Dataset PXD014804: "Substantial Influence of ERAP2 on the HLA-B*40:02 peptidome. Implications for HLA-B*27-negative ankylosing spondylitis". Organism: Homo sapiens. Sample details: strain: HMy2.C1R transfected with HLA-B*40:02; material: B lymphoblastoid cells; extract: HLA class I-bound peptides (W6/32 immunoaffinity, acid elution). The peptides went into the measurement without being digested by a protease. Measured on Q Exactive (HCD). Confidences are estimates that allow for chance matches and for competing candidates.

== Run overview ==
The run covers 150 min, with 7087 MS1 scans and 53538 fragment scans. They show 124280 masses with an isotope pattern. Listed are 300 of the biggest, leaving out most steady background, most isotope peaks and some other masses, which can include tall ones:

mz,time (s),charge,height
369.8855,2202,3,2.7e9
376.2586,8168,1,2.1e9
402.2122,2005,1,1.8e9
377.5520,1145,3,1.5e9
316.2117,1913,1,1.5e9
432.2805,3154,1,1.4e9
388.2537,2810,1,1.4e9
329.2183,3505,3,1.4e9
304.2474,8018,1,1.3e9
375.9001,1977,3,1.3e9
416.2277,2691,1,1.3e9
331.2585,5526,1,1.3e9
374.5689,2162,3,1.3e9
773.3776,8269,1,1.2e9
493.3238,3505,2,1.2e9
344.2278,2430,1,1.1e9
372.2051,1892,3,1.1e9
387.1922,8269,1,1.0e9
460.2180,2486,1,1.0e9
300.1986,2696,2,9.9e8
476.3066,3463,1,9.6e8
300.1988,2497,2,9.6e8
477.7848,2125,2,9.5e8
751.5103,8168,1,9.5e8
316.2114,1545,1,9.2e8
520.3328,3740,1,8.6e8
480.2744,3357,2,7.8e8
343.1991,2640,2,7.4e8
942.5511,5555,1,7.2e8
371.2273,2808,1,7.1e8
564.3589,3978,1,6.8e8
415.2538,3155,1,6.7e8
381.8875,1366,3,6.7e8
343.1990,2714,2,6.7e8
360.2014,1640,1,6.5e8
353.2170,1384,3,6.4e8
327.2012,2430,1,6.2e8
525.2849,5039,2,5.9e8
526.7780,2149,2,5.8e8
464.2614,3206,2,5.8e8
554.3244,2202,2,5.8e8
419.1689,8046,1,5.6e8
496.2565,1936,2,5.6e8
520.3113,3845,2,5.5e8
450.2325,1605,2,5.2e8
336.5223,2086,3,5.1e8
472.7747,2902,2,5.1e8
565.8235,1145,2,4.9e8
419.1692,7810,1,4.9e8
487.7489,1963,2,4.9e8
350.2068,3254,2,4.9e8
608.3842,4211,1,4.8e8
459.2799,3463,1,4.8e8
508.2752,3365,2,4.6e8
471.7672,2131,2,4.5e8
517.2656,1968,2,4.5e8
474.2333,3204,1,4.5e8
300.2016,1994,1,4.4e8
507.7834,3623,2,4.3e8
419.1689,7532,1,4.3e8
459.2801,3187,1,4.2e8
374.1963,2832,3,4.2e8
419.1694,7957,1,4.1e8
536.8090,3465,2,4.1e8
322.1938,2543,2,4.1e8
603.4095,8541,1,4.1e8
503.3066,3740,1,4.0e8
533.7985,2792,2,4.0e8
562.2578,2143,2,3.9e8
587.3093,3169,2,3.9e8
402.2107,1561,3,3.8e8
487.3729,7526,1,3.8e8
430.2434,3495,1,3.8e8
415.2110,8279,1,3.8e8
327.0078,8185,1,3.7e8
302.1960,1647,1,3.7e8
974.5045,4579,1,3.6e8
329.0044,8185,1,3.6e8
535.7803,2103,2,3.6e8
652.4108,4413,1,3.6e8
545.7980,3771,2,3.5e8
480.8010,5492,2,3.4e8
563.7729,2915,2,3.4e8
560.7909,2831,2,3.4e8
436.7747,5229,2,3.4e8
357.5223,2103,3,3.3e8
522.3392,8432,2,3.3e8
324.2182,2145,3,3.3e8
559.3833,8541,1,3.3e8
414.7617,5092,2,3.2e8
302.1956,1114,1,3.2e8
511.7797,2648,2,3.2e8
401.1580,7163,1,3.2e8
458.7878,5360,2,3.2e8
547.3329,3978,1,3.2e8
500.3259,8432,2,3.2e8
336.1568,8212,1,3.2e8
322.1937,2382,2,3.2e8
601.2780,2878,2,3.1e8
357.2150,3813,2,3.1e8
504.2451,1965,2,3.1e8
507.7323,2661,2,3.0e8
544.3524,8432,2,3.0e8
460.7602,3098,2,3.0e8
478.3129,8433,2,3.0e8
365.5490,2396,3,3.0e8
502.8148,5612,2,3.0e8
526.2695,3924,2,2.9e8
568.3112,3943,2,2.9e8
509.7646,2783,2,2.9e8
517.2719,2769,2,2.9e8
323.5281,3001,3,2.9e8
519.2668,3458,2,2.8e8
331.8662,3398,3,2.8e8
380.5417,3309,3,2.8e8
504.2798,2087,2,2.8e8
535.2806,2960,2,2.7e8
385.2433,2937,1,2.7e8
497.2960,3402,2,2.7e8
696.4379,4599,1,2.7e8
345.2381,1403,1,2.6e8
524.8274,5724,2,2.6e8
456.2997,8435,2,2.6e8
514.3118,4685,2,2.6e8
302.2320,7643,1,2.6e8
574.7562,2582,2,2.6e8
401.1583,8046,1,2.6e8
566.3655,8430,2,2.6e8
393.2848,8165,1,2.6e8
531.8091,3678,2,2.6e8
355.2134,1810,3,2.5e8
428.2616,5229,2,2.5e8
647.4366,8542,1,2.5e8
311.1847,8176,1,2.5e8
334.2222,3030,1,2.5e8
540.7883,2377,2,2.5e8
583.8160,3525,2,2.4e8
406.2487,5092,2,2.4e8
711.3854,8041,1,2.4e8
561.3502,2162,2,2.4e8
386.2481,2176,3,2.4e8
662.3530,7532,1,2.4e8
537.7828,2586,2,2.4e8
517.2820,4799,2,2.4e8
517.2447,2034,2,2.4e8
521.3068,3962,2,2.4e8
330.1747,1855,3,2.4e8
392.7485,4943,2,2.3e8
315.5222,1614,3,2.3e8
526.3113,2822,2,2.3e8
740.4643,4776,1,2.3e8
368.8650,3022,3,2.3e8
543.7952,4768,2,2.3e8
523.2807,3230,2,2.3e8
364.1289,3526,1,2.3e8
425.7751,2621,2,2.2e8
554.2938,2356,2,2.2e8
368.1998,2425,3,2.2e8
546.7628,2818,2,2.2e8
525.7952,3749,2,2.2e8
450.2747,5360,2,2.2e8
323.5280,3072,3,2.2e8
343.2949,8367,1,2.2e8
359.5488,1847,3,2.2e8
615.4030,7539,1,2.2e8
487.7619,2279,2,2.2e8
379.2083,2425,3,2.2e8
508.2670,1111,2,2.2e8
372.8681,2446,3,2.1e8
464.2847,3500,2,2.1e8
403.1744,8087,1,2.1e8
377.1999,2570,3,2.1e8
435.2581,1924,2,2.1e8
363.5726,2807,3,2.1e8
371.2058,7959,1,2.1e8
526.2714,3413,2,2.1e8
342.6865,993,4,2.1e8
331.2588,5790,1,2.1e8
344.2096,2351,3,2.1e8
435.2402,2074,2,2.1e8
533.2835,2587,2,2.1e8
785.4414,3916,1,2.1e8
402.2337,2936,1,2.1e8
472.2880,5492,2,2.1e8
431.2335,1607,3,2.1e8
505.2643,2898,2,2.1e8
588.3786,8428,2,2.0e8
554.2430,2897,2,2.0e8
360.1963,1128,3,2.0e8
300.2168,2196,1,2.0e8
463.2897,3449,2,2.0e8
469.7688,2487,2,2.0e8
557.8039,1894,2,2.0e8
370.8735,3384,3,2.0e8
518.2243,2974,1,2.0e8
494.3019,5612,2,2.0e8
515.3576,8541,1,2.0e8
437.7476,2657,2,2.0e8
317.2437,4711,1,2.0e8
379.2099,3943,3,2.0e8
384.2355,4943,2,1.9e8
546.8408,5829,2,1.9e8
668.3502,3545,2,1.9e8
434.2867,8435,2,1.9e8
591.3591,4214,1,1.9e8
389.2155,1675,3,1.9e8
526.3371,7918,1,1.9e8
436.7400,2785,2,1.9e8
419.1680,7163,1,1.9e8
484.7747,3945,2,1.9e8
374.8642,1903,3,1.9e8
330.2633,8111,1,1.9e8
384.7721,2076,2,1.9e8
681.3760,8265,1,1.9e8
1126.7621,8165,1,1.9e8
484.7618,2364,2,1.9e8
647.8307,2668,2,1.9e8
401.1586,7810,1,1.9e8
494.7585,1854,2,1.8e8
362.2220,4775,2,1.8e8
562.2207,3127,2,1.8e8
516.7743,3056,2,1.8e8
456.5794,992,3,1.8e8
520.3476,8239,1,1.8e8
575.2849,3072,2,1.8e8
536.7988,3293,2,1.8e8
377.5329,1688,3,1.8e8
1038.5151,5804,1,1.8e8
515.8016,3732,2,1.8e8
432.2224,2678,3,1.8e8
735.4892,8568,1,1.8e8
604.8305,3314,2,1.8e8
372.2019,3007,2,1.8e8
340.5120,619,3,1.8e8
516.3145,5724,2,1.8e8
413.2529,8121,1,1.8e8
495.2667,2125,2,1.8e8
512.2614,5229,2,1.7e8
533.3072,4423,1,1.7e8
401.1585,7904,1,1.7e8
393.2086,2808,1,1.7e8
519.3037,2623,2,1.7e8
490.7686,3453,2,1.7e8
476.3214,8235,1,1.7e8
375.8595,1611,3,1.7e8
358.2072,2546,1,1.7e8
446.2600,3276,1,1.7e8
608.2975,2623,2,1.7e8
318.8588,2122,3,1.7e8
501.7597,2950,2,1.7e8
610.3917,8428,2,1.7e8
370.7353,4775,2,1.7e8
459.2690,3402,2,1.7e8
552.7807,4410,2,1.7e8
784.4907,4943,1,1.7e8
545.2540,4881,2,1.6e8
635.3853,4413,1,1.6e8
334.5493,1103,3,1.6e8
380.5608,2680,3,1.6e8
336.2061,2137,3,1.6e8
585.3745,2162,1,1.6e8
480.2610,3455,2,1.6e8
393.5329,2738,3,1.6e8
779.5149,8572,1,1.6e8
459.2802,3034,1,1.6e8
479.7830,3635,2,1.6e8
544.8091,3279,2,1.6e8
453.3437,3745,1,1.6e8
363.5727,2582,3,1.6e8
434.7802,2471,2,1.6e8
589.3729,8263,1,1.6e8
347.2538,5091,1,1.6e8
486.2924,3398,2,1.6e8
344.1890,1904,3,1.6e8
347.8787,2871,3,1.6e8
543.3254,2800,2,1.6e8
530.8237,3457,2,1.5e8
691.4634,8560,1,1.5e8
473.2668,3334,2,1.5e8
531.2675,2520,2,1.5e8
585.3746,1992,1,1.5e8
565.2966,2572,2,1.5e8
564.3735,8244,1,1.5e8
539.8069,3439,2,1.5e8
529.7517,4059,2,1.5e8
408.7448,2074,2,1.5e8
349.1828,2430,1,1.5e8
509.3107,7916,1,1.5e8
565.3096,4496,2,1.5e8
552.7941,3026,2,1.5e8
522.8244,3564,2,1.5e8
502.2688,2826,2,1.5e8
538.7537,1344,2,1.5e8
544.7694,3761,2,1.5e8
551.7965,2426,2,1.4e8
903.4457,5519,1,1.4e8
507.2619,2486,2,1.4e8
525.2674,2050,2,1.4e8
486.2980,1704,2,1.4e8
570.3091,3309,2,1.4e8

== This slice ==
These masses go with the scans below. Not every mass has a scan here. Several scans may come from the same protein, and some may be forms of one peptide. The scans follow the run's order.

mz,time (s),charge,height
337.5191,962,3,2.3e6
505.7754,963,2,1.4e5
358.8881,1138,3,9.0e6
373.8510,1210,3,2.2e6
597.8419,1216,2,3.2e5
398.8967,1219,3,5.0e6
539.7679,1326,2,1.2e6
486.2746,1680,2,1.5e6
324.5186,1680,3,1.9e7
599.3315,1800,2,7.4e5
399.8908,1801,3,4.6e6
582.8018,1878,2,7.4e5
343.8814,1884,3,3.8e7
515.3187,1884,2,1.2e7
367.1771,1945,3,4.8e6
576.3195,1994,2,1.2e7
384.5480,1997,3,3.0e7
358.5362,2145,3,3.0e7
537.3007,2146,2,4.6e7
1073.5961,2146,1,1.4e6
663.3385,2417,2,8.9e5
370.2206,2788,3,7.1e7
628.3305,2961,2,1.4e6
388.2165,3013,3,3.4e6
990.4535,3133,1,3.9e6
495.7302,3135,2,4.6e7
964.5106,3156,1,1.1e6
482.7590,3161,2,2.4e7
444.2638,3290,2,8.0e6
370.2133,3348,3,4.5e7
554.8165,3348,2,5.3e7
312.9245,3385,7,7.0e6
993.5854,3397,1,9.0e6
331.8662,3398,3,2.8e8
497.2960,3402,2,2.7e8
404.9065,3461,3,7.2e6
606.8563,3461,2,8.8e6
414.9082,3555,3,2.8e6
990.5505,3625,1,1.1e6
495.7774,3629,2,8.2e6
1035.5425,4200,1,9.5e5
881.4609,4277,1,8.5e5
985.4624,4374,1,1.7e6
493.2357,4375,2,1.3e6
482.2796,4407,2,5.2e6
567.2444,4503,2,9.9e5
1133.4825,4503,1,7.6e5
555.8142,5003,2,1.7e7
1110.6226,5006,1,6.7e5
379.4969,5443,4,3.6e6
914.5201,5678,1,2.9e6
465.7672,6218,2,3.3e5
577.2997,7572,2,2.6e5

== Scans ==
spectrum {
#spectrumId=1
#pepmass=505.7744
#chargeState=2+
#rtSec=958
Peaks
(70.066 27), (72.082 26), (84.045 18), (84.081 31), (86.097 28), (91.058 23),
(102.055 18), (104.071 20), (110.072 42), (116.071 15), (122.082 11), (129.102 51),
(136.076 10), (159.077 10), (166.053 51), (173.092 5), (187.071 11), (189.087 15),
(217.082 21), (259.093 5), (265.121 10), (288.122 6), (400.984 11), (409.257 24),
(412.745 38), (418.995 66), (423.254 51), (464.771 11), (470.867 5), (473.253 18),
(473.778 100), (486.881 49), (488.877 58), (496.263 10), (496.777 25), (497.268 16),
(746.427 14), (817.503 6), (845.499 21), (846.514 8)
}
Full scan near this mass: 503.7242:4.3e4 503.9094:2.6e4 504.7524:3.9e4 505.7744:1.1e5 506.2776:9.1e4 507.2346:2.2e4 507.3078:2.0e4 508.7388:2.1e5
Shortlist: {"GEKRKFVM[Oxidation]": 0.90}
From: Eukaryotic translation initiation factor 2 subunit 2 (EIF2S2, P20042)
Labelled peaks: 166.053: y1 +M[Oxidation]; 265.121: y2 +V; 412.745: y6++; 187.071: b2 +GE; 746.427: b6; 845.499: b7 +V; 423.254: b7++; 159.077: a2; 817.503: a7; 473.778: p-CH4SO++; 497.268: p-NH3++; 72.082: imm V; 84.045: imm E-H2O; 84.081: imm K-NH3; 102.055: imm E

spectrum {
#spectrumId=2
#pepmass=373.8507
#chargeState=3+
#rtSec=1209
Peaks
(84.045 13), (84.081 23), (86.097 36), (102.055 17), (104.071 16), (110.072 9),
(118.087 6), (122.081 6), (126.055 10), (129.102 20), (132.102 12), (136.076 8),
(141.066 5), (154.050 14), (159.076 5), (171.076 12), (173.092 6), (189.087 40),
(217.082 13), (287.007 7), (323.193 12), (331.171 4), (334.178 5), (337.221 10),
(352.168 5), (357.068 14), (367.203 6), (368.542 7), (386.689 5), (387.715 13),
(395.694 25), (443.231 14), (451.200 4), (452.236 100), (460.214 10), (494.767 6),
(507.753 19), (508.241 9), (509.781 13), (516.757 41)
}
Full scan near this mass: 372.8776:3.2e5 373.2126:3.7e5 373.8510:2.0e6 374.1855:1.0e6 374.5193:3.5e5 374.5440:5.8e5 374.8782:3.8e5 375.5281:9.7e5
Shortlist: {"SEEEGRRGSL": 0.95}
From: Nardilysin (NRDC, O43847)
Labelled peaks: 132.102: y1 +L; 323.193: y6++; 387.715: y7++ +E; 452.236: y8++ +E; 516.757: y9++ +E; 217.082: b2 +SE; 443.231: y8-H2O++; 507.753: y9-H2O++; 508.241: y9-NH3++; 189.087: a2; 84.045: imm E-H2O; 86.097: imm L/I; 102.055: imm E

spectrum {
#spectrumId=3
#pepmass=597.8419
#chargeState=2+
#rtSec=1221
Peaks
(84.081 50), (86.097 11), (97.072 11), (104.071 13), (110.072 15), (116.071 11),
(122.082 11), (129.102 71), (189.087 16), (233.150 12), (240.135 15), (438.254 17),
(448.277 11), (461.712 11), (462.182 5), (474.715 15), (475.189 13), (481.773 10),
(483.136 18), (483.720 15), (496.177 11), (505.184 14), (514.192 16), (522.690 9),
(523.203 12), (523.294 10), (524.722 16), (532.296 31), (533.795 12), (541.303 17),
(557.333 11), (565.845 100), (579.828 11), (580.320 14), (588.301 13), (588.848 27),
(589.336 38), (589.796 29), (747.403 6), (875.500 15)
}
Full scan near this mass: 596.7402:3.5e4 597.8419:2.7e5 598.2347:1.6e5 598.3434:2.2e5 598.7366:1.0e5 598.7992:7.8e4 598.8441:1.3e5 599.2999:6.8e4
Shortlist: {"KEM[Oxidation]LTKKSTL": 0.99}
From: Splicing factor 3A subunit 3 (SF3A3, Q12874)
Labelled peaks: 233.150: y2 +TL; 448.277: y4 +KS; 533.795: y9++; 747.403: b6; 875.500: b7 +K; 438.254: b7++; 481.773: b8++ +S; 532.296: b9++ +T; 240.135: b2-H2O; 523.294: b9-H2O++; 565.845: p-CH4SO++; 589.336: p-NH3++; 84.081: imm K-NH3; 86.097: imm L/I

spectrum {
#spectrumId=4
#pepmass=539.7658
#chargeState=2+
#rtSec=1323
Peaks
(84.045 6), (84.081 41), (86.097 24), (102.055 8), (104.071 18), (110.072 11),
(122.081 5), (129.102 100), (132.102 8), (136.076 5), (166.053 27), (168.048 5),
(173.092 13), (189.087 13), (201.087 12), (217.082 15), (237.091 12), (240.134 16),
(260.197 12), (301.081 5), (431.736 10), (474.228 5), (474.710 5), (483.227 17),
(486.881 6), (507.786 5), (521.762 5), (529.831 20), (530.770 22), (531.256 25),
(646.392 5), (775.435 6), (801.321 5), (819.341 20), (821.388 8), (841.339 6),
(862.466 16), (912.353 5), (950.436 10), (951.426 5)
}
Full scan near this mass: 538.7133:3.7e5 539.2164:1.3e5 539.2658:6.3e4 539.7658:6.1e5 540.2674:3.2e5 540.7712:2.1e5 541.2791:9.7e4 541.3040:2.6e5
Shortlist: {"KEDESTEKL": 0.95}
From: E3 ubiquitin-protein ligase RAD18 (RAD18, Q9NS91)
Labelled peaks: 132.102: y1 +L; 260.197: y2 +K; 821.388: y7; 950.436: y8 +E; 819.341: b7; 474.228: b8++ +K; 240.134: b2-H2O; 801.321: b7-H2O; 530.770: p-H2O++; 531.256: p-NH3++; 84.045: imm E-H2O; 84.081: imm K-NH3; 86.097: imm L/I; 102.055: imm E

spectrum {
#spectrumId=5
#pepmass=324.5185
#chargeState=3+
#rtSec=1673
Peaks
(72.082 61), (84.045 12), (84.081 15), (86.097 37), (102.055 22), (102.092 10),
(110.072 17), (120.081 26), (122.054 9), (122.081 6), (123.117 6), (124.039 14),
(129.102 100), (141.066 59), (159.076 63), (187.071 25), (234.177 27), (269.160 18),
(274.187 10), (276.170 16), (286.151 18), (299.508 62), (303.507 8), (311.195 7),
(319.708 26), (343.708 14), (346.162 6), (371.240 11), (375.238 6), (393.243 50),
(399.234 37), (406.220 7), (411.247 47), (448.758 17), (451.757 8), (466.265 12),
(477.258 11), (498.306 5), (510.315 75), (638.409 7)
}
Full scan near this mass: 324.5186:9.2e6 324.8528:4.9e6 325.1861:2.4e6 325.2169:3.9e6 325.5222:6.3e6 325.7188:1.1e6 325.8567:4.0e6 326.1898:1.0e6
Shortlist: {"GEFKVHRV": 0.99}
From: U3 small nucleolar RNA-associated protein 4 homolog (UTP4, Q969X6)
Labelled peaks: 274.187: y2 +RV; 411.247: y3 +H; 510.315: y4 +V; 638.409: y5 +K; 319.708: y5++; 393.243: y6++ +F; 187.071: b2 +GE; 311.195: y5-NH3++; 448.758: y7-H2O++; 159.076: a2; 276.170: int(FK); 375.238: int(FKV); 72.082: imm V; 84.045: imm E-H2O; 84.081: imm K-NH3; 102.055: imm E; 110.072: imm H; 120.081: imm F

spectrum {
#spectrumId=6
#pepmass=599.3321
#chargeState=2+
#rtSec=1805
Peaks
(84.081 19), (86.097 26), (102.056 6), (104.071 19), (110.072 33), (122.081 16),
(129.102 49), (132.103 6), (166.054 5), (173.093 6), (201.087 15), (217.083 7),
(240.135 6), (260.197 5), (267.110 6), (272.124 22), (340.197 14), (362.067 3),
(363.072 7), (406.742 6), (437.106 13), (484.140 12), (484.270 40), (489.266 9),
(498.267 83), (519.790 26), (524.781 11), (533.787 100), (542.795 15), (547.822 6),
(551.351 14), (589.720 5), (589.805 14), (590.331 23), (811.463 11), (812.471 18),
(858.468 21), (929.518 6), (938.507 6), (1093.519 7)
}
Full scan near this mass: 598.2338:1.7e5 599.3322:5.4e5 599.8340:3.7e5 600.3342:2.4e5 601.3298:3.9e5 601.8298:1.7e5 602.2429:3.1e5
Shortlist: {"REKTLTEHAL": 0.90}
From: Zinc finger protein 324A (ZNF324, O75467)
Labelled peaks: 132.103: y1 +L; 340.197: y3 +HA; 858.468: b7; 498.267: b8++ +H; 533.787: b9++ +A; 489.266: b8-H2O++; 524.781: b9-H2O++; 590.331: p-H2O++; 267.110: int(EH); 84.081: imm K-NH3; 86.097: imm L/I; 102.056: imm E; 110.072: imm H

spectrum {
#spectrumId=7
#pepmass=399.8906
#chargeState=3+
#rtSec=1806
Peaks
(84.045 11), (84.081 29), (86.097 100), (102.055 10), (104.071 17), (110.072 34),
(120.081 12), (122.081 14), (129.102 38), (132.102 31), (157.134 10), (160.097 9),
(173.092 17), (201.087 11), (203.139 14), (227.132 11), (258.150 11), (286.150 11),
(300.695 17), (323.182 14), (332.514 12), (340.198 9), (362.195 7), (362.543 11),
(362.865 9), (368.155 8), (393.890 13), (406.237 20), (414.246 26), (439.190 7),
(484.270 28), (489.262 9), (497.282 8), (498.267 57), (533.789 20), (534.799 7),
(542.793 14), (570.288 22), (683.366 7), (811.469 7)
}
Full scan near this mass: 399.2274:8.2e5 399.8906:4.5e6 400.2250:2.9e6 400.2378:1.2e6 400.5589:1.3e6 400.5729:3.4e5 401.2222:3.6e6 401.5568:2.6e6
Same neutral mass as scan 6, at another charge and at about the same time. The peaks in common include that scan's b8++, b9++, y1 and y3.
Shortlist: {"REKTLTEHAL": 0.99}
From: Zinc finger protein 324A (ZNF324, O75467)
Labelled peaks: 132.102: y1 +L; 203.139: y2 +A; 340.198: y3 +H; 570.288: y5 +TE; 683.366: y6 +L; 286.150: b2 +RE; 414.246: b3 +K; 258.150: b4++ +T; 498.267: b8++; 533.789: b9++ +A; 497.282: b4-H2O; 489.262: b8-H2O++; 393.890: p-H2O+++; 368.155: int(TEH); 439.190: int(TEHA); 84.045: imm E-H2O; 84.081: imm K-NH3; 86.097: imm L/I; 102.055: imm E; 110.072: imm H

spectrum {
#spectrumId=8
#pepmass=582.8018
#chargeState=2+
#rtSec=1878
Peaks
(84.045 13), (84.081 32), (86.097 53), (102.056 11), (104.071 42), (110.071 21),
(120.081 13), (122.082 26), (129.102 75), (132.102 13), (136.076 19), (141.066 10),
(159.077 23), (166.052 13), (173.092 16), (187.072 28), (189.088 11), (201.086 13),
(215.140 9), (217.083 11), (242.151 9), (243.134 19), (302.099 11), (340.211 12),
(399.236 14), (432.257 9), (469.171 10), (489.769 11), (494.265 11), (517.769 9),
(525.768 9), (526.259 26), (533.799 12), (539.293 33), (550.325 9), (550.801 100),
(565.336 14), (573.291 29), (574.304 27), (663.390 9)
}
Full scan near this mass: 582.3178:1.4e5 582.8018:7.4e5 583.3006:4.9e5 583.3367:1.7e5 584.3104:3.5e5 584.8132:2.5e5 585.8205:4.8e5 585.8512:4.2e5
Shortlist: {"GEDSLKKM[Oxidation]QL": 0.90}
From: KH domain-containing RNA-binding protein QKI (QKI, Q96PU8)
Labelled peaks: 132.102: y1 +L; 663.390: y5; 432.257: y7++ +SL; 489.769: y8++ +D; 187.072: b2 +GE; 302.099: b3 +D; 242.151: y2-H2O; 243.134: y2-NH3; 159.077: a2; 550.801: p-CH4SO++; 84.045: imm E-H2O; 84.081: imm K-NH3; 86.097: imm L/I; 102.056: imm E

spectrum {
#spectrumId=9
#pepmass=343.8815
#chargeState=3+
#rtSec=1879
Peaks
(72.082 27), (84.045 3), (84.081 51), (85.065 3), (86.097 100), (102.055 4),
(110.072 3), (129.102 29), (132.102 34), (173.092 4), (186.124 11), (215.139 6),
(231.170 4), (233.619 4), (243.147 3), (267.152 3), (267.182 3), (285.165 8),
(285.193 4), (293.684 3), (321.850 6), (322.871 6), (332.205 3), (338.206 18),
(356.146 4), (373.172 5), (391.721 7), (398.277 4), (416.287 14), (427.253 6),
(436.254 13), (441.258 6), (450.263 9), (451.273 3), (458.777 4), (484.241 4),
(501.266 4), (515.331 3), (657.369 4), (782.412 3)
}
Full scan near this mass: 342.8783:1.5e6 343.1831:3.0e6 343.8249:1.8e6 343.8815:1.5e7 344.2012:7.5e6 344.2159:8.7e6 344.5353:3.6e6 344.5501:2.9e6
Shortlist: {"KEDKIGKVL": 0.98}
From: Coiled-coil domain-containing protein 77 (CCDC77, Q9BR77)
Labelled peaks: 132.102: y1 +L; 231.170: y2 +V; 416.287: y4 +GK; 451.273: y8++; 373.172: b3 +KED; 501.266: b4 +K; 398.277: y4-H2O; 356.146: b3-NH3; 484.241: b4-NH3; 391.721: b7-NH3++; 441.258: b8-NH3++; 338.206: p-NH3+++; 186.124: int(GK); 285.193: int(GKV); 72.082: imm V; 84.045: imm E-H2O; 84.081: imm K-NH3; 86.097: imm L/I; 102.055: imm E

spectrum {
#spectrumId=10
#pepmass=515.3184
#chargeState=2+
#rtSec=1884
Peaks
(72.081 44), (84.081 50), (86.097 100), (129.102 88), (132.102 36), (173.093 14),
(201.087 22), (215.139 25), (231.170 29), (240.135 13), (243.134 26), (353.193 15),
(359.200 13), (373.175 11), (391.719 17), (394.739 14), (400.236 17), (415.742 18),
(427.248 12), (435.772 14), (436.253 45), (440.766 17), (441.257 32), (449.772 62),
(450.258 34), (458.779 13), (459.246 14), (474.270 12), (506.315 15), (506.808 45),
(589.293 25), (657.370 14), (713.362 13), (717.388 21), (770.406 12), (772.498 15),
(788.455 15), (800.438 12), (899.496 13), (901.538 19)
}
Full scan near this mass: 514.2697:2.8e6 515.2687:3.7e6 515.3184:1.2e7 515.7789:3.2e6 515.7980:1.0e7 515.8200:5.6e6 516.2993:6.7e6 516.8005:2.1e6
The same neutral mass as scan 9, in a different charge state and at about the same time. Recurring here: scan 9's b3, y1 and y2.
Shortlist: {"KEDKIGKVL": 0.95}
From: Coiled-coil domain-containing protein 77 (CCDC77, Q9BR77)
Labelled peaks: 132.102: y1 +L; 231.170: y2 +V; 772.498: y7; 901.538: y8 +E; 373.175: b3 +KED; 400.236: b7++; 449.772: b8++ +V; 240.135: b2-H2O; 391.719: b7-NH3++; 440.766: b8-H2O++; 441.257: b8-NH3++; 506.315: p-H2O++; 506.808: p-NH3++; 72.081: imm V; 84.081: imm K-NH3; 86.097: imm L/I

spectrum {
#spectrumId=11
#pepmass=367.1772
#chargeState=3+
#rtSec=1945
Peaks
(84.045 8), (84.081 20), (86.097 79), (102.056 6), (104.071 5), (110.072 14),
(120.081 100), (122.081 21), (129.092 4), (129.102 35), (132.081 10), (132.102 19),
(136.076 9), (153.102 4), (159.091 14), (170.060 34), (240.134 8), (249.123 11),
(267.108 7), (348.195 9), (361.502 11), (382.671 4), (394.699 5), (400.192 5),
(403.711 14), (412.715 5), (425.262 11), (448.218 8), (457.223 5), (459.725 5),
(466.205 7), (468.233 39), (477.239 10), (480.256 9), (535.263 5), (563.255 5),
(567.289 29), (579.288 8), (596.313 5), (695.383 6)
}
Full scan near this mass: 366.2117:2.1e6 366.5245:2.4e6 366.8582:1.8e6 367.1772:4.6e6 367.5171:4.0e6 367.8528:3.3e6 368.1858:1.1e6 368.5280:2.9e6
Shortlist: {"WEASHKNDL": 0.90}
From: E3 ubiquitin-protein ligase RAD18 (RAD18, Q9NS91)
Labelled peaks: 132.102: y1 +L; 457.223: y8++; 448.218: y8-H2O++; 361.502: p-NH3+++; 84.045: imm E-H2O; 84.081: imm K-NH3; 86.097: imm L/I; 102.056: imm E; 110.072: imm H; 159.091: imm W

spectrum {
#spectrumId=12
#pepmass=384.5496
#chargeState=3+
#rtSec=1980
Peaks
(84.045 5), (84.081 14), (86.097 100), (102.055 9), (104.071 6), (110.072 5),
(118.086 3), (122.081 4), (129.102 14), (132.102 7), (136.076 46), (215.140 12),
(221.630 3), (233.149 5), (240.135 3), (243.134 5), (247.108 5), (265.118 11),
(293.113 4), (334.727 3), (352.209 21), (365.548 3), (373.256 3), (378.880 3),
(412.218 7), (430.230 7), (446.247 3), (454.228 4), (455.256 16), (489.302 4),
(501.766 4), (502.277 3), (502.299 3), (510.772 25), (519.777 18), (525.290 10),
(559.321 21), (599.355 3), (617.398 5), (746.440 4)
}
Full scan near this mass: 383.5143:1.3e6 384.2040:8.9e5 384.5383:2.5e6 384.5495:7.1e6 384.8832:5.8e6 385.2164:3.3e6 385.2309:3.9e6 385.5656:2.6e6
Shortlist: {"IEYEKKQTL": 0.99}
From: BTB/POZ domain-containing protein 1 (BTBD1, Q9H0C5)
Labelled peaks: 132.102: y1 +L; 233.149: y2 +T; 489.302: y4 +KQ; 617.398: y5 +K; 746.440: y6 +E; 455.256: y7++ +Y; 519.777: y8++ +E; 243.134: b2 +IE; 510.772: b8++; 446.247: y7-H2O++; 501.766: b8-H2O++; 215.140: a2; 265.118: int(EY-CO); 293.113: int(EY); 84.045: imm E-H2O; 84.081: imm K-NH3; 86.097: imm L/I; 102.055: imm E; 136.076: imm Y

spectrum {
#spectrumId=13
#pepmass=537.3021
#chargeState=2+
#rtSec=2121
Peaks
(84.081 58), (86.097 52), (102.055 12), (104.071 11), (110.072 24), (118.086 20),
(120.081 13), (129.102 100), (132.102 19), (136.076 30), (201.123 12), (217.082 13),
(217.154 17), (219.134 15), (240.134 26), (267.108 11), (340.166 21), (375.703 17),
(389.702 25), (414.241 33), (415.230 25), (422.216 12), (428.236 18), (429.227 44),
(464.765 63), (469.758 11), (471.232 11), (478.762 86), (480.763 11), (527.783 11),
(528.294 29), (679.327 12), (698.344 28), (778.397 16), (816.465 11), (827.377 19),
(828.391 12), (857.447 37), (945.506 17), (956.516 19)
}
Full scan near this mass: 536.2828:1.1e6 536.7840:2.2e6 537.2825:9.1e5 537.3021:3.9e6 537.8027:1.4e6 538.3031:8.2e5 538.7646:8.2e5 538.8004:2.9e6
Shortlist: {"KENRESLVV": 0.99}
From: DNA replication licensing factor MCM2 (MCM2, P49736)
Labelled peaks: 118.086: y1 +V; 217.154: y2 +V; 816.465: y7; 945.506: y8 +E; 528.294: b4; 857.447: b7 +ESL; 429.227: b7++; 956.516: b8 +V; 478.762: b8++; 240.134: b2-H2O; 469.758: b8-H2O++; 84.081: imm K-NH3; 86.097: imm L/I; 102.055: imm E

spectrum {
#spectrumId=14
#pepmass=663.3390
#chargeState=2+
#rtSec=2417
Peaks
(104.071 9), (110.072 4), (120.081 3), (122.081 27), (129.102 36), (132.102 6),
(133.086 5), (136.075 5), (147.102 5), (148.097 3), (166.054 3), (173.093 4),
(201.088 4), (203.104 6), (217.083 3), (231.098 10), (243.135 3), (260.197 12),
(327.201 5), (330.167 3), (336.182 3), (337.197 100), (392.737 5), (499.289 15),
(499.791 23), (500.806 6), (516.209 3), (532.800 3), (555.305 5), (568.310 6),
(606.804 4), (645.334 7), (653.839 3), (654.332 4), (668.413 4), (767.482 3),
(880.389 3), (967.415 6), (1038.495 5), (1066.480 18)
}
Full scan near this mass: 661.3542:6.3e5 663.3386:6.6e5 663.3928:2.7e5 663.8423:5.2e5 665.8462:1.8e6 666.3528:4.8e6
Shortlist: {"SEYRSEQSVKL": 0.99}
From: Protein zer-1 homolog (ZER1, Q7Z7L7)
Labelled peaks: 132.102: y1 +L; 260.197: y2 +K; 555.305: y9++; 217.083: b2 +SE; 880.389: b7; 967.415: b8 +S; 1066.480: b9 +V; 1038.495: a9; 654.332: p-H2O++; 136.075: imm Y

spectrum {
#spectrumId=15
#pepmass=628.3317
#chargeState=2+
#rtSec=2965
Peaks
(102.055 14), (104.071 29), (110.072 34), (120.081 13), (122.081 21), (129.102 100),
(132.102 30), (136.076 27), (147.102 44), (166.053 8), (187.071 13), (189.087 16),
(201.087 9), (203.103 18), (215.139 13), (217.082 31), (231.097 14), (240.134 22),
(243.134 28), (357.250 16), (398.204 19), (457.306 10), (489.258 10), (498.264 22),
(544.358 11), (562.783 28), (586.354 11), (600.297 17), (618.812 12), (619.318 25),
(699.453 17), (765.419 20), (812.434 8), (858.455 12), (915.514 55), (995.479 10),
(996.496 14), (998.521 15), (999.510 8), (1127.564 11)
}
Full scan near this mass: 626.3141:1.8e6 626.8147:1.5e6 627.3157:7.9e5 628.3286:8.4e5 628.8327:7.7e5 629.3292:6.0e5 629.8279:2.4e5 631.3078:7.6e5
Shortlist: {"KEADLVTTHEL": 0.99}
From: Disintegrin and metalloproteinase domain-containing protein 17 (ADAM17, P78536)
Labelled peaks: 132.102: y1 +L; 398.204: y3 +HE; 600.297: y5 +TT; 998.521: y9; 1127.564: y10 +E; 858.455: b8; 498.264: b9++ +H; 562.783: b10++ +E; 243.134: y2-H2O; 240.134: b2-H2O; 489.258: b9-H2O++; 619.318: p-H2O++; 102.055: imm E; 110.072: imm H

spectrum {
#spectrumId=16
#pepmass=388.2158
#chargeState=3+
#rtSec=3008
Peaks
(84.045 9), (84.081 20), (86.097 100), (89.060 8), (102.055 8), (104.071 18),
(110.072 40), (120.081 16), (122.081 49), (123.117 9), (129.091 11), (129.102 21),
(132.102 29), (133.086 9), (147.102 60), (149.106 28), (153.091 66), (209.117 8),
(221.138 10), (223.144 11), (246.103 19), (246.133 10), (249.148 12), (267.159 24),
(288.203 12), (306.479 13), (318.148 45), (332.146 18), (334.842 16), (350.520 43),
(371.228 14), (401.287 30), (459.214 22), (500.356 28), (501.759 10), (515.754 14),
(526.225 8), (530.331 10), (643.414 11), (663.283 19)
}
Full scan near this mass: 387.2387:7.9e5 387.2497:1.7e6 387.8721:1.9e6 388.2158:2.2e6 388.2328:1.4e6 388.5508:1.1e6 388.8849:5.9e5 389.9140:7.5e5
Shortlist: {"[Gln->pyro-Glu]-QEREHVLRL": 0.99}
From: Coiled-coil domain-containing protein 77 (CCDC77, Q9BR77)
Labelled peaks: 132.102: y1 +L; 288.203: y2 +R; 401.287: y3 +L; 500.356: y4 +V; 526.225: b4; 663.283: b5 +H; 332.146: b5++; 84.045: a1; 86.097: imm L/I; 102.055: imm E; 110.072: imm H

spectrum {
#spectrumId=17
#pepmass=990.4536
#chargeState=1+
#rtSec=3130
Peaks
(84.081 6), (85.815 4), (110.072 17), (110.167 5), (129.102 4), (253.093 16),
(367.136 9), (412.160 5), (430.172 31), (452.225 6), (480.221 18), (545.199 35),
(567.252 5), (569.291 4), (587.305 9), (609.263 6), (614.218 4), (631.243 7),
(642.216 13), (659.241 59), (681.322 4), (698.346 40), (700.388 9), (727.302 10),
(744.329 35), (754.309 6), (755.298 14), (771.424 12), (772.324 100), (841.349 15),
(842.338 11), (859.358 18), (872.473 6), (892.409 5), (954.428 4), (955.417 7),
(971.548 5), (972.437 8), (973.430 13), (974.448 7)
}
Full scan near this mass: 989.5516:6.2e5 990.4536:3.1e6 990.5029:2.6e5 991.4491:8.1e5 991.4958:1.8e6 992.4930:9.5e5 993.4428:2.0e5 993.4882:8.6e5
Shortlist: {"YEHDNISL": 0.99}
From: U3 small nucleolar RNA-associated protein 4 homolog (UTP4, Q969X6)
Labelled peaks: 698.346: y6; 430.172: b3 +YEH; 545.199: b4 +D; 659.241: b5 +N; 772.324: b6 +I; 859.358: b7 +S; 681.322: y6-NH3; 642.216: b5-NH3; 754.309: b6-H2O; 755.298: b6-NH3; 841.349: b7-H2O; 842.338: b7-NH3; 631.243: a5; 744.329: a6; 972.437: p-H2O; 973.430: p-NH3; 253.093: int(HD); 367.136: int(HDN); 480.221: int(HDNI); 110.072: imm H

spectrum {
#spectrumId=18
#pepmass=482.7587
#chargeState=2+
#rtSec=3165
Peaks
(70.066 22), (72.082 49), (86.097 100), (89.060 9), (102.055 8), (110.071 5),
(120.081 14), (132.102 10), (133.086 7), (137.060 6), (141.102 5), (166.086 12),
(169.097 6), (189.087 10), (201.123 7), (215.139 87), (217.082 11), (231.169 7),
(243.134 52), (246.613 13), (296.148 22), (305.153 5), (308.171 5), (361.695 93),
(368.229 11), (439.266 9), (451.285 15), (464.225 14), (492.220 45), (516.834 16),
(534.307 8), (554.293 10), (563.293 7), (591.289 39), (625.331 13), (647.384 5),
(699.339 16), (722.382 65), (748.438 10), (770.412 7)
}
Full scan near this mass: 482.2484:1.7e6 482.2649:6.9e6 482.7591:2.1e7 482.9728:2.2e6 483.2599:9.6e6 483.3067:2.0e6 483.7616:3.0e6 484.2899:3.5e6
Shortlist: {"IEPADAHVL": 0.99}
From: N-alpha-acetyltransferase 50 (NAA50, Q9GZZ1)
Labelled peaks: 132.102: y1 +L; 231.169: y2 +V; 368.229: y3 +H; 439.266: y4 +A; 554.293: y5 +D; 625.331: y6 +A; 722.382: y7 +P; 361.695: y7++; 243.134: b2 +IE; 215.139: a2; 141.102: int(PA-CO); 169.097: int(PA); 308.171: int(AHV); 492.220: int(PADAH); 591.289: int(PADAHV); 70.066: imm P; 72.082: imm V; 86.097: imm L/I; 102.055: imm E; 110.071: imm H

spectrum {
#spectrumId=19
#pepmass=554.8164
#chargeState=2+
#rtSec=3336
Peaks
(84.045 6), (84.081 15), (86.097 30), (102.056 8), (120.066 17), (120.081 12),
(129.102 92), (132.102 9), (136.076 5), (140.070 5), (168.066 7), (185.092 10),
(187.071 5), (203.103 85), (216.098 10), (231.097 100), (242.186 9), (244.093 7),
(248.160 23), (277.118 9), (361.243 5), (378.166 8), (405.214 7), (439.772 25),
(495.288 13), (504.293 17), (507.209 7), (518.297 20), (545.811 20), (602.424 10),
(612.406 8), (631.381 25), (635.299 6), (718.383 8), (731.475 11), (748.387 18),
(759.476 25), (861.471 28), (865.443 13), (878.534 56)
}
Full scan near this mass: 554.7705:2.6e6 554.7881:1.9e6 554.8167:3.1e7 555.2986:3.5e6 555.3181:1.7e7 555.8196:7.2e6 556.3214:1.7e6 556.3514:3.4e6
Shortlist: {"TEFEKILKT": 0.99}
From: COP9 signalosome complex subunit 2 (COPS2, P61201)
Labelled peaks: 120.066: y1 +T; 248.160: y2 +K; 361.243: y3 +L; 602.424: y5 +KI; 878.534: y7 +FE; 439.772: y7++; 504.293: y8++ +E; 231.097: b2 +TE; 378.166: b3 +F; 507.209: b4 +E; 635.299: b5 +K; 748.387: b6 +I; 861.471: b7 +L; 495.288: b8++ +K; 102.056: y1-H2O; 203.103: a2; 545.811: p-H2O++; 242.186: int(KI); 277.118: int(EF); 405.214: int(FEK); 518.297: int(FEKI); 84.045: imm E-H2O; 84.081: imm K-NH3; 86.097: imm L/I; 120.081: imm F

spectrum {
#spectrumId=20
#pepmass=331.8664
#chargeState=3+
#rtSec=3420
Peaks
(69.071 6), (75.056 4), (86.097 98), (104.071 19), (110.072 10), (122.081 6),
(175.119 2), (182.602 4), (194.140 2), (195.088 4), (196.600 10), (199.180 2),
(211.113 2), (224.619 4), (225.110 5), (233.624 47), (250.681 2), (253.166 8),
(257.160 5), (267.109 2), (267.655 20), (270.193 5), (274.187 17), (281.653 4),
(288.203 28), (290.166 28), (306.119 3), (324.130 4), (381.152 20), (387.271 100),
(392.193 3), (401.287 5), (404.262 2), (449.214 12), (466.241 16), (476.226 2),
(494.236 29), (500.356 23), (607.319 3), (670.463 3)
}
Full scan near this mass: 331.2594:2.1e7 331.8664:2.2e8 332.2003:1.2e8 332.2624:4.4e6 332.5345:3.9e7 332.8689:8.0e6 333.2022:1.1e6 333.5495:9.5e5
Shortlist: {"GEHGLIIRV": 0.99}
From: Nardilysin (NRDC, O43847)
Labelled peaks: 274.187: y2 +RV; 387.271: y3 +I; 194.140: y3++; 500.356: y4 +I; 250.681: y4++; 670.463: y6 +GL; 404.262: y7++ +H; 324.130: b3 +GEH; 381.152: b4 +G; 494.236: b5 +L; 607.319: b6 +I; 257.160: y2-NH3; 306.119: b3-H2O; 476.226: b5-H2O; 466.241: a5; 195.088: int(HG); 267.109: int(EH); 270.193: int(IR); 86.097: imm L/I; 110.072: imm H

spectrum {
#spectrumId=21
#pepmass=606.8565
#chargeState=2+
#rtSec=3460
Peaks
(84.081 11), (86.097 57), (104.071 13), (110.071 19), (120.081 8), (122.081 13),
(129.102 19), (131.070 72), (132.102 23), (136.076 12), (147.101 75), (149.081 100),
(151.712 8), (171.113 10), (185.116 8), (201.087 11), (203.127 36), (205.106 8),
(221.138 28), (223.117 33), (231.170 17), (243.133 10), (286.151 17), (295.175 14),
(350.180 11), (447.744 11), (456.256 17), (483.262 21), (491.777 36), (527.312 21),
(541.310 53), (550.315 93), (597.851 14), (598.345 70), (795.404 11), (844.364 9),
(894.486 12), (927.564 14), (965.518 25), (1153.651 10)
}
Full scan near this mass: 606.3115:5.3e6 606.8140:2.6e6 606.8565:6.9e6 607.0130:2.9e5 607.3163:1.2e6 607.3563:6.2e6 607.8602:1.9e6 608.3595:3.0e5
Shortlist: {"REQRELVAVL": 0.99}
From: Polyamine-modulated factor 1 (PMF1, Q6P1K2)
Labelled peaks: 132.102: y1 +L; 231.170: y2 +V; 927.564: y8; 286.151: b2 +RE; 350.180: b5++ +QRE; 456.256: b7++ +LV; 491.777: b8++ +A; 541.310: b9++ +V; 795.404: b6-NH3; 894.486: b7-NH3; 447.744: b7-NH3++; 965.518: b8-NH3; 483.262: b8-NH3++; 597.851: p-H2O++; 598.345: p-NH3++; 86.097: imm L/I

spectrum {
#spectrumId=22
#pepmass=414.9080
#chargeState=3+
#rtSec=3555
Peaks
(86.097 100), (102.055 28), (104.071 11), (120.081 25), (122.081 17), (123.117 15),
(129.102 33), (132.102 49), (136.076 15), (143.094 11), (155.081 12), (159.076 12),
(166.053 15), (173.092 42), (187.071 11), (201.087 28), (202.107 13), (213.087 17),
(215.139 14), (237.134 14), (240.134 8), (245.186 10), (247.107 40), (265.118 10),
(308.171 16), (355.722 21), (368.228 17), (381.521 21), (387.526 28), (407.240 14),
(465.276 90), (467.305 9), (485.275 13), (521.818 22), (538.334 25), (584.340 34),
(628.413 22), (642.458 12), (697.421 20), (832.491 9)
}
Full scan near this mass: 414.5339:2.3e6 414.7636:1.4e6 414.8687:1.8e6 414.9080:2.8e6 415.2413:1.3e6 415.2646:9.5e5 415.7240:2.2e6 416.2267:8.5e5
Shortlist: {"AEIPFEKKPAL": 0.90}
From: Cell division cycle 5-like protein (CDC5L, Q99459)
Labelled peaks: 132.102: y1 +L; 832.491: y7; 465.276: y8++ +P; 521.818: y9++ +I; 201.087: b2 +AE; 173.092: a2; 86.097: imm L/I; 102.055: imm E; 120.081: imm F

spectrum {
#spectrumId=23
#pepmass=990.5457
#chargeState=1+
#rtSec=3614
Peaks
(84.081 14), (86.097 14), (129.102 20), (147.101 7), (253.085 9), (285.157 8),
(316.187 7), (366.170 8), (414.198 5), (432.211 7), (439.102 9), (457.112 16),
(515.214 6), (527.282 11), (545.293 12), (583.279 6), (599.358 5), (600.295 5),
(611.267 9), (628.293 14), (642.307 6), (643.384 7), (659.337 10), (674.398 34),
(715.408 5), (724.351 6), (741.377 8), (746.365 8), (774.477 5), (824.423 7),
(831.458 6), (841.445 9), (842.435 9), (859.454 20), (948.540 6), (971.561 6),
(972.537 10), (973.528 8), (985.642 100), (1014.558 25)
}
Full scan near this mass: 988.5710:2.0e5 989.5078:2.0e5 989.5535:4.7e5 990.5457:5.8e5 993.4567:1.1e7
Shortlist: {"SEKSINSIL": 0.99}
From: COP9 signalosome complex subunit 2 (COPS2, P61201)
Labelled peaks: 774.477: y7; 432.211: b4; 545.293: b5 +I; 659.337: b6 +N; 746.365: b7 +S; 859.454: b8 +I; 414.198: b4-H2O; 527.282: b5-H2O; 642.307: b6-NH3; 841.445: b8-H2O; 842.435: b8-NH3; 831.458: a8; 972.537: p-H2O; 973.528: p-NH3; 84.081: imm K-NH3; 86.097: imm L/I

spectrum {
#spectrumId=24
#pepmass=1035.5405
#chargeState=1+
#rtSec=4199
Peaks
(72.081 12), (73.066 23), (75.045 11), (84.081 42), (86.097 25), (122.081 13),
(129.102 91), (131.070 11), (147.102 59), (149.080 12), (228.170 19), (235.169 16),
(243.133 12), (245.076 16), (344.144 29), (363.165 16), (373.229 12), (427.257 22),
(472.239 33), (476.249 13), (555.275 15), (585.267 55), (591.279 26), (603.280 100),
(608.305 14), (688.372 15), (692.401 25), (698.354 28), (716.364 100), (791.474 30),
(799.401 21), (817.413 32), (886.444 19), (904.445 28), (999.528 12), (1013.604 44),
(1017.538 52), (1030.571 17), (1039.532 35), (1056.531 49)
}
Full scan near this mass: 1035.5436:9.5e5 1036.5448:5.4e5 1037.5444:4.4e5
Shortlist: {"EDVKMITSL": 0.99}
From: DNA replication licensing factor MCM2 (MCM2, P49736)
Labelled peaks: 692.401: y6; 791.474: y7 +V; 245.076: b2 +ED; 344.144: b3 +V; 472.239: b4 +K; 603.280: b5 +M; 716.364: b6 +I; 817.413: b7 +T; 904.445: b8 +S; 585.267: b5-H2O; 698.354: b6-H2O; 799.401: b7-H2O; 688.372: a6; 1017.538: p-H2O; 228.170: int(VK); 373.229: int(KMI); 72.081: imm V; 84.081: imm K-NH3; 86.097: imm L/I

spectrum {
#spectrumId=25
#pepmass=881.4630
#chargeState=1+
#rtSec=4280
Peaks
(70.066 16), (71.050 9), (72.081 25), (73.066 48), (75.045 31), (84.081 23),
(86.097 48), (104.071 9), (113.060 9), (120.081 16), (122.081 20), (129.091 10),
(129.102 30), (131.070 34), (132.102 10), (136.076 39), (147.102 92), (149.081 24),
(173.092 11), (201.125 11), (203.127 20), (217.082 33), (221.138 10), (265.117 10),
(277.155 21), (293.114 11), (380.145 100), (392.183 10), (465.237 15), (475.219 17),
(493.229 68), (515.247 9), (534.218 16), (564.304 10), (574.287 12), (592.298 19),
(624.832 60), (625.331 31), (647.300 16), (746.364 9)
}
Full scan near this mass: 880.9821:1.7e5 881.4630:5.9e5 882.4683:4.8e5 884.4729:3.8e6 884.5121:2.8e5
Shortlist: {"SEYLVTAV": 0.90}
From: Protein-S-isoprenylcysteine O-methyltransferase (ICMT, O60725)
Labelled peaks: 217.082: b2 +SE; 380.145: b3 +Y; 493.229: b4 +L; 592.298: b5 +V; 475.219: b4-H2O; 574.287: b5-H2O; 746.364: b7-H2O; 465.237: a4; 564.304: a5; 72.081: imm V; 86.097: imm L/I; 136.076: imm Y

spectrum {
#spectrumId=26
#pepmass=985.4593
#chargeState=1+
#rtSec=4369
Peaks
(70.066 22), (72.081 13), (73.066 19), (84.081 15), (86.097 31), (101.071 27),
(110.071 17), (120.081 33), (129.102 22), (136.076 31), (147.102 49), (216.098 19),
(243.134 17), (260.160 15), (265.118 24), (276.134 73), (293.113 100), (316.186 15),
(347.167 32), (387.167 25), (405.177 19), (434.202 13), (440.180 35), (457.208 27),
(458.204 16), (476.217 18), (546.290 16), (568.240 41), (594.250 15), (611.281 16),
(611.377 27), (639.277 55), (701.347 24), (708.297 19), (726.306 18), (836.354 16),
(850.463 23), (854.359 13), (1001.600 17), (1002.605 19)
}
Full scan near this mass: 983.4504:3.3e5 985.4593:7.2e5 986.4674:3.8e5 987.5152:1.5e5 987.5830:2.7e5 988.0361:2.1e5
Shortlist: {"YEFQASQL": 0.99}
From: Leucine-rich repeat and WD repeat-containing protein 1 (LRWD1, Q9UFC0)
Labelled peaks: 260.160: y2 +QL; 546.290: y5 +QAS; 293.113: b2 +YE; 440.180: b3 +F; 568.240: b4 +Q; 639.277: b5 +A; 726.306: b6 +S; 854.359: b7 +Q; 708.297: b6-H2O; 836.354: b7-H2O; 265.118: a2; 611.281: a5; 216.098: int(SQ); 276.134: int(FQ); 387.167: int(EFQ-H2O); 405.177: int(EFQ); 434.202: int(FQAS); 476.217: int(EFQA); 86.097: imm L/I; 101.071: imm Q; 120.081: imm F; 136.076: imm Y

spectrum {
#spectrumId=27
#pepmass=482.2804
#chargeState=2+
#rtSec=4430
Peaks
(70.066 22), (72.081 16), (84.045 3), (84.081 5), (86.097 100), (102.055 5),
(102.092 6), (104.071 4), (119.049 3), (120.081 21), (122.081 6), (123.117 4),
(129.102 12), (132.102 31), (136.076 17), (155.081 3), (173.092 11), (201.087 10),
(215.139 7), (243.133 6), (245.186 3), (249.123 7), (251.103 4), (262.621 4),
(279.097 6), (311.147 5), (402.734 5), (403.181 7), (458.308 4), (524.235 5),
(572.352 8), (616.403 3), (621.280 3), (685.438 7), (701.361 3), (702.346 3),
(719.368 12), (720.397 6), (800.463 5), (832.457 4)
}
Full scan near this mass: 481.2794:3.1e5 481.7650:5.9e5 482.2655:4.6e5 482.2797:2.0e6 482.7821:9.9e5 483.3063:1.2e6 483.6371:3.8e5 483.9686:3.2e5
Shortlist: {"FEKISNII": 0.65, "TDKLFNIL": 0.05}
The evidence is split between these peptides.
From: Ras-related GTP-binding protein A (RRAGA, Q7L523) (or a close relative), if the peptide is right
Labelled peaks (top candidate): 132.102: y1 +I; 245.186: y2 +I; 719.368: b6; 832.457: b7 +I; 701.361: b6-H2O; 702.346: b6-NH3; 249.123: a2; 84.045: imm E-H2O; 84.081: imm K-NH3; 86.097: imm L/I; 102.055: imm E; 120.081: imm F

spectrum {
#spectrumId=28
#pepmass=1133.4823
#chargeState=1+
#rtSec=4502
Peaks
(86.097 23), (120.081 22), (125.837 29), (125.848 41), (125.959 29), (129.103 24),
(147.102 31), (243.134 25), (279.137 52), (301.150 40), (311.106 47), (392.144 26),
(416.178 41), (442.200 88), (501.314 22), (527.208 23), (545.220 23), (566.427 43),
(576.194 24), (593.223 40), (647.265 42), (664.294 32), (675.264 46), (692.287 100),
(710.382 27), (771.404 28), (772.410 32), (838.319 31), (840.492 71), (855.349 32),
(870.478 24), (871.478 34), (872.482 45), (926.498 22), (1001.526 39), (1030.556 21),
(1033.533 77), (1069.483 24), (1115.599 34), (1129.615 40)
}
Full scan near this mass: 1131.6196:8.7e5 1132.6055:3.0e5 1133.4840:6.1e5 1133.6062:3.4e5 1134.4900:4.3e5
Shortlist: {"FEDSNVYM[Oxidation]L": 0.99}
From: N-lysine methyltransferase SMYD2 (SMYD2, Q9NRG4)
Labelled peaks: 279.137: y2 +M[Oxidation]L; 442.200: y3 +Y; 392.144: b3 +FED; 593.223: b5 +SN; 692.287: b6 +V; 855.349: b7 +Y; 576.194: b5-NH3; 675.264: b6-NH3; 838.319: b7-NH3; 664.294: a6; 1069.483: p-CH4SO; 301.150: int(SNV); 416.178: int(DSNV); 86.097: imm L/I; 120.081: imm F

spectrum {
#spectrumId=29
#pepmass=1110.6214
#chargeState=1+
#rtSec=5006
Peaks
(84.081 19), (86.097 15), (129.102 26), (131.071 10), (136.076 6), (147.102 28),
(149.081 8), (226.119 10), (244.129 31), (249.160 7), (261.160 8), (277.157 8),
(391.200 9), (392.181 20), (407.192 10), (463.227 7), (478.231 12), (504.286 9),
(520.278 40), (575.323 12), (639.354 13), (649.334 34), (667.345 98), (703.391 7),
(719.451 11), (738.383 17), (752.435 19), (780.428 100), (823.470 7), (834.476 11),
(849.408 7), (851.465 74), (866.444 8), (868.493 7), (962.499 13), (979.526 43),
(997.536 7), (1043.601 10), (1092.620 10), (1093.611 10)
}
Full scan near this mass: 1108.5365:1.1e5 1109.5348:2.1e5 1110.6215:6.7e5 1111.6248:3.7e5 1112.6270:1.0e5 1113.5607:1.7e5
Shortlist: {"IYDKFIAQL": 0.99}
From: Polyamine-modulated factor 1 (PMF1, Q6P1K2)
Labelled peaks: 719.451: y6; 834.476: y7 +D; 997.536: y8 +Y; 277.157: b2 +IY; 392.181: b3 +D; 520.278: b4 +K; 667.345: b5 +F; 780.428: b6 +I; 851.465: b7 +A; 979.526: b8 +Q; 649.334: b5-H2O; 962.499: b8-NH3; 249.160: a2; 639.354: a5; 752.435: a6; 823.470: a7; 1092.620: p-H2O; 244.129: int(DK); 261.160: int(FI); 391.200: int(DKF); 407.192: int(YDK); 504.286: int(DKFI); 84.081: imm K-NH3; 86.097: imm L/I; 136.076: imm Y

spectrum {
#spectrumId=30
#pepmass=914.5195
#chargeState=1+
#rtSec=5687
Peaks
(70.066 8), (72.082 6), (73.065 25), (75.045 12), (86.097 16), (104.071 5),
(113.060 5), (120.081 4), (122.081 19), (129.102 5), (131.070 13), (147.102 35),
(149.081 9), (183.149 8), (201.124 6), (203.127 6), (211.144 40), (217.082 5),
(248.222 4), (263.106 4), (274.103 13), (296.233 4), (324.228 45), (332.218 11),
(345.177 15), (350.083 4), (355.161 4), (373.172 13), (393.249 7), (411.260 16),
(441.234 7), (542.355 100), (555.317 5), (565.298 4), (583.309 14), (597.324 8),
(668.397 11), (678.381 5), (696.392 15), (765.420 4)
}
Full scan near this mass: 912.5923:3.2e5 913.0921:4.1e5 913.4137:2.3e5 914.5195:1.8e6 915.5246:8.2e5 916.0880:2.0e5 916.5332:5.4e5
Shortlist: {"SEGVPLISL": 0.99}
From: KICSTOR complex protein SZT2 (SZT2, Q5T011)
Labelled peaks: 332.218: y3 +ISL; 542.355: y5 +PL; 217.082: b2 +SE; 274.103: b3 +G; 373.172: b4 +V; 583.309: b6 +PL; 696.392: b7 +I; 201.124: y2-H2O; 355.161: b4-H2O; 565.298: b6-H2O; 678.381: b7-H2O; 765.420: b8-H2O; 345.177: a4; 555.317: a6; 668.397: a7; 183.149: int(PL-CO); 211.144: int(PL); 324.228: int(PLI); 411.260: int(PLIS); 70.066: imm P; 72.082: imm V; 86.097: imm L/I

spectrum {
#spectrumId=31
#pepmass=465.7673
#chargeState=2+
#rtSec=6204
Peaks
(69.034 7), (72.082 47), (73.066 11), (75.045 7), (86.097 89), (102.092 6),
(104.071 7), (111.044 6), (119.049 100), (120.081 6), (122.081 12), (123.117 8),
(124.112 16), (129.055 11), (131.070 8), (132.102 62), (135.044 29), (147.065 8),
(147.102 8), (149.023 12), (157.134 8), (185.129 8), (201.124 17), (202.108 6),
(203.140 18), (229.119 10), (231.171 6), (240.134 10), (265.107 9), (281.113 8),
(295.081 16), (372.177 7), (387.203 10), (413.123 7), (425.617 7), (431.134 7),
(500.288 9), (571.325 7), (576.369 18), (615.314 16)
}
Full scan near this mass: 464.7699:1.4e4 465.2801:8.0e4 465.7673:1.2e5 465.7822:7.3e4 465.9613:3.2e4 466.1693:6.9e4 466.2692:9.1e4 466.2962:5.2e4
Shortlist: {"VEPAAFLAL": 0.80, "ISWDLLAL": 0.10}
The evidence is split between these peptides.
From: BTB/POZ domain-containing protein 1 (BTBD1, Q9H0C5) (or a close relative), if the peptide is right
Labelled peaks (top candidate): 132.102: y1 +L; 203.140: y2 +A; 229.119: b2 +VE; 615.314: b6; 185.129: y2-H2O; 201.124: a2; 240.134: int(PAA); 387.203: int(PAAF); 500.288: int(PAAFL); 571.325: int(PAAFLA); 72.082: imm V; 86.097: imm L/I; 120.081: imm F

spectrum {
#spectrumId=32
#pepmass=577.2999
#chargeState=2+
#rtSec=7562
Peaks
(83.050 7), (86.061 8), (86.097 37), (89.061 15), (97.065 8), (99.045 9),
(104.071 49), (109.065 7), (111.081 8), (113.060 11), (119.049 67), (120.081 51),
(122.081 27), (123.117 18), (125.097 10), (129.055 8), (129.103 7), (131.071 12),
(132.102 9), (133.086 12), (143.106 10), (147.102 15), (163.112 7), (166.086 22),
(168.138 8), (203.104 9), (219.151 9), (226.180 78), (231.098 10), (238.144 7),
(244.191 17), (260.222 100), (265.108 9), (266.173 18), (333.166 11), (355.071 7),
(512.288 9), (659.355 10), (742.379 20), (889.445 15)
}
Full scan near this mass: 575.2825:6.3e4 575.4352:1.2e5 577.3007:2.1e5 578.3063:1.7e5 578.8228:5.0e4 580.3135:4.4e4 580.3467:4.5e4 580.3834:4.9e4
Shortlist: {"TEPPFGIFVF": 0.80}
From: Desmoglein-2 (DSG2, Q14126), if the peptide is right
Labelled peaks: 166.086: y1 +F; 231.098: b2 +TE; 742.379: b7; 889.445: b8 +F; 203.104: a2; 512.288: int(PPFGI); 659.355: int(PPFGIF); 86.097: imm L/I; 120.081: imm F

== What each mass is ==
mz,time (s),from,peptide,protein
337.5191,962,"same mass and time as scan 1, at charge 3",GEKRKFVM[Oxidation],EIF2S2
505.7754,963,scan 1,GEKRKFVM[Oxidation],EIF2S2
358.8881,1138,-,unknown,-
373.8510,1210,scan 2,SEEEGRRGSL,NRDC
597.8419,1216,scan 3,KEM[Oxidation]LTKKSTL,SF3A3
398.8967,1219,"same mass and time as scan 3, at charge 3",KEM[Oxidation]LTKKSTL,SF3A3
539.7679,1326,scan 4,KEDESTEKL,RAD18
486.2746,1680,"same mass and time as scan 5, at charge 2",GEFKVHRV,UTP4
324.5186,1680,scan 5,GEFKVHRV,UTP4
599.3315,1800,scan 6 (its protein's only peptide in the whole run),REKTLTEHAL,ZNF324 (rests on one peptide)
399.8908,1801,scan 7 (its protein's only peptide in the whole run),REKTLTEHAL,ZNF324 (rests on one peptide)
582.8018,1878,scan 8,GEDSLKKM[Oxidation]QL,QKI
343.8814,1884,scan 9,KEDKIGKVL,CCDC77
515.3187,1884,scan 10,KEDKIGKVL,CCDC77
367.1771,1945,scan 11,WEASHKNDL,RAD18
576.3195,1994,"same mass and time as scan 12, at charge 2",IEYEKKQTL,BTBD1
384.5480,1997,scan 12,IEYEKKQTL,BTBD1
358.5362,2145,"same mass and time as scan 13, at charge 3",KENRESLVV,MCM2
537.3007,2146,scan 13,KENRESLVV,MCM2
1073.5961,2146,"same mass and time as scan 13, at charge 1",KENRESLVV,MCM2
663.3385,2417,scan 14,SEYRSEQSVKL,ZER1
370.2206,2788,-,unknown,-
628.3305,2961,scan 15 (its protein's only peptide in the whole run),KEADLVTTHEL,ADAM17 (rests on one peptide)
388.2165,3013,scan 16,[Gln->pyro-Glu]-QEREHVLRL,CCDC77
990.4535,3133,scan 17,YEHDNISL,UTP4
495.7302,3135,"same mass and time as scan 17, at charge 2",YEHDNISL,UTP4
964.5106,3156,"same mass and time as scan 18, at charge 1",IEPADAHVL,NAA50
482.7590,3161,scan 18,IEPADAHVL,NAA50
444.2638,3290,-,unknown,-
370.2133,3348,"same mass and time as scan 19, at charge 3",TEFEKILKT,COPS2
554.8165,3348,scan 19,TEFEKILKT,COPS2
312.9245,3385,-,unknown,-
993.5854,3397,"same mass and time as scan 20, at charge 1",GEHGLIIRV,NRDC
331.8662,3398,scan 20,GEHGLIIRV,NRDC
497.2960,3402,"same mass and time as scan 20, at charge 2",GEHGLIIRV,NRDC
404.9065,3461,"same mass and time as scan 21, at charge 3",REQRELVAVL,PMF1
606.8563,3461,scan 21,REQRELVAVL,PMF1
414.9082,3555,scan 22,AEIPFEKKPAL,CDC5L
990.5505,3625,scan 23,SEKSINSIL,COPS2
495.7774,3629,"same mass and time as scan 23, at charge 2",SEKSINSIL,COPS2
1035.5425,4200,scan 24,EDVKMITSL,MCM2
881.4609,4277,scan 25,SEYLVTAV,ICMT
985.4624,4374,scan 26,YEFQASQL,LRWD1
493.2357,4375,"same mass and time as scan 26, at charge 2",YEFQASQL,LRWD1
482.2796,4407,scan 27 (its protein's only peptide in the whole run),FEKISNII (uncertain),"RRAGA (or a close relative), if the peptide is right (rests on one peptide)"
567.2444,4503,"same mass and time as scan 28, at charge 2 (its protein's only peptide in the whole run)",FEDSNVYM[Oxidation]L,SMYD2 (rests on one peptide)
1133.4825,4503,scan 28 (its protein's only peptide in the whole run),FEDSNVYM[Oxidation]L,SMYD2 (rests on one peptide)
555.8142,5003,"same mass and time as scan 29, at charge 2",IYDKFIAQL,PMF1
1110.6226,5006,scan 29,IYDKFIAQL,PMF1
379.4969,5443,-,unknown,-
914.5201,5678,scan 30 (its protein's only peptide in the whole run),SEGVPLISL,SZT2 (rests on one peptide)
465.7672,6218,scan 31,VEPAAFLAL (uncertain),"BTBD1 (or a close relative), if the peptide is right"
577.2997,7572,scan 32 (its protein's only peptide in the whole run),TEPPFGIFVF (uncertain),"DSG2, if the peptide is right (rests on one peptide)"

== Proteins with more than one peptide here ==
- Scans 2 and 20: 2 peptides of Nardilysin (NRDC, O43847). These scans cover residues 86-95 and 755-763 of its 1151 residues.
- Scans 4 and 11: 2 peptides of E3 ubiquitin-protein ligase RAD18 (RAD18, Q9NS91). These scans cover residues 376-384 and 457-465 of its 495 residues.
- Scans 5 and 17: 2 peptides of U3 small nucleolar RNA-associated protein 4 homolog (UTP4, Q969X6). These scans cover residues 2-9 and 420-427 of its 686 residues.
- Scans 9, 10 and 16: 2 peptides of Coiled-coil domain-containing protein 77 (CCDC77, Q9BR77). These scans cover residues 120-128 and 324-332 of its 488 residues.
- Scans 13 and 24: 2 peptides of DNA replication licensing factor MCM2 (MCM2, P49736). These scans cover residues 224-232 and 459-467 of its 904 residues.
- Scans 19 and 23: 2 peptides of COP9 signalosome complex subunit 2 (COPS2, P61201). These scans cover residues 108-116 and 324-332 of its 443 residues.
- Scans 21 and 29: 2 peptides of Polyamine-modulated factor 1 (PMF1, Q6P1K2). These scans cover residues 76-84 and 192-201 of its 205 residues.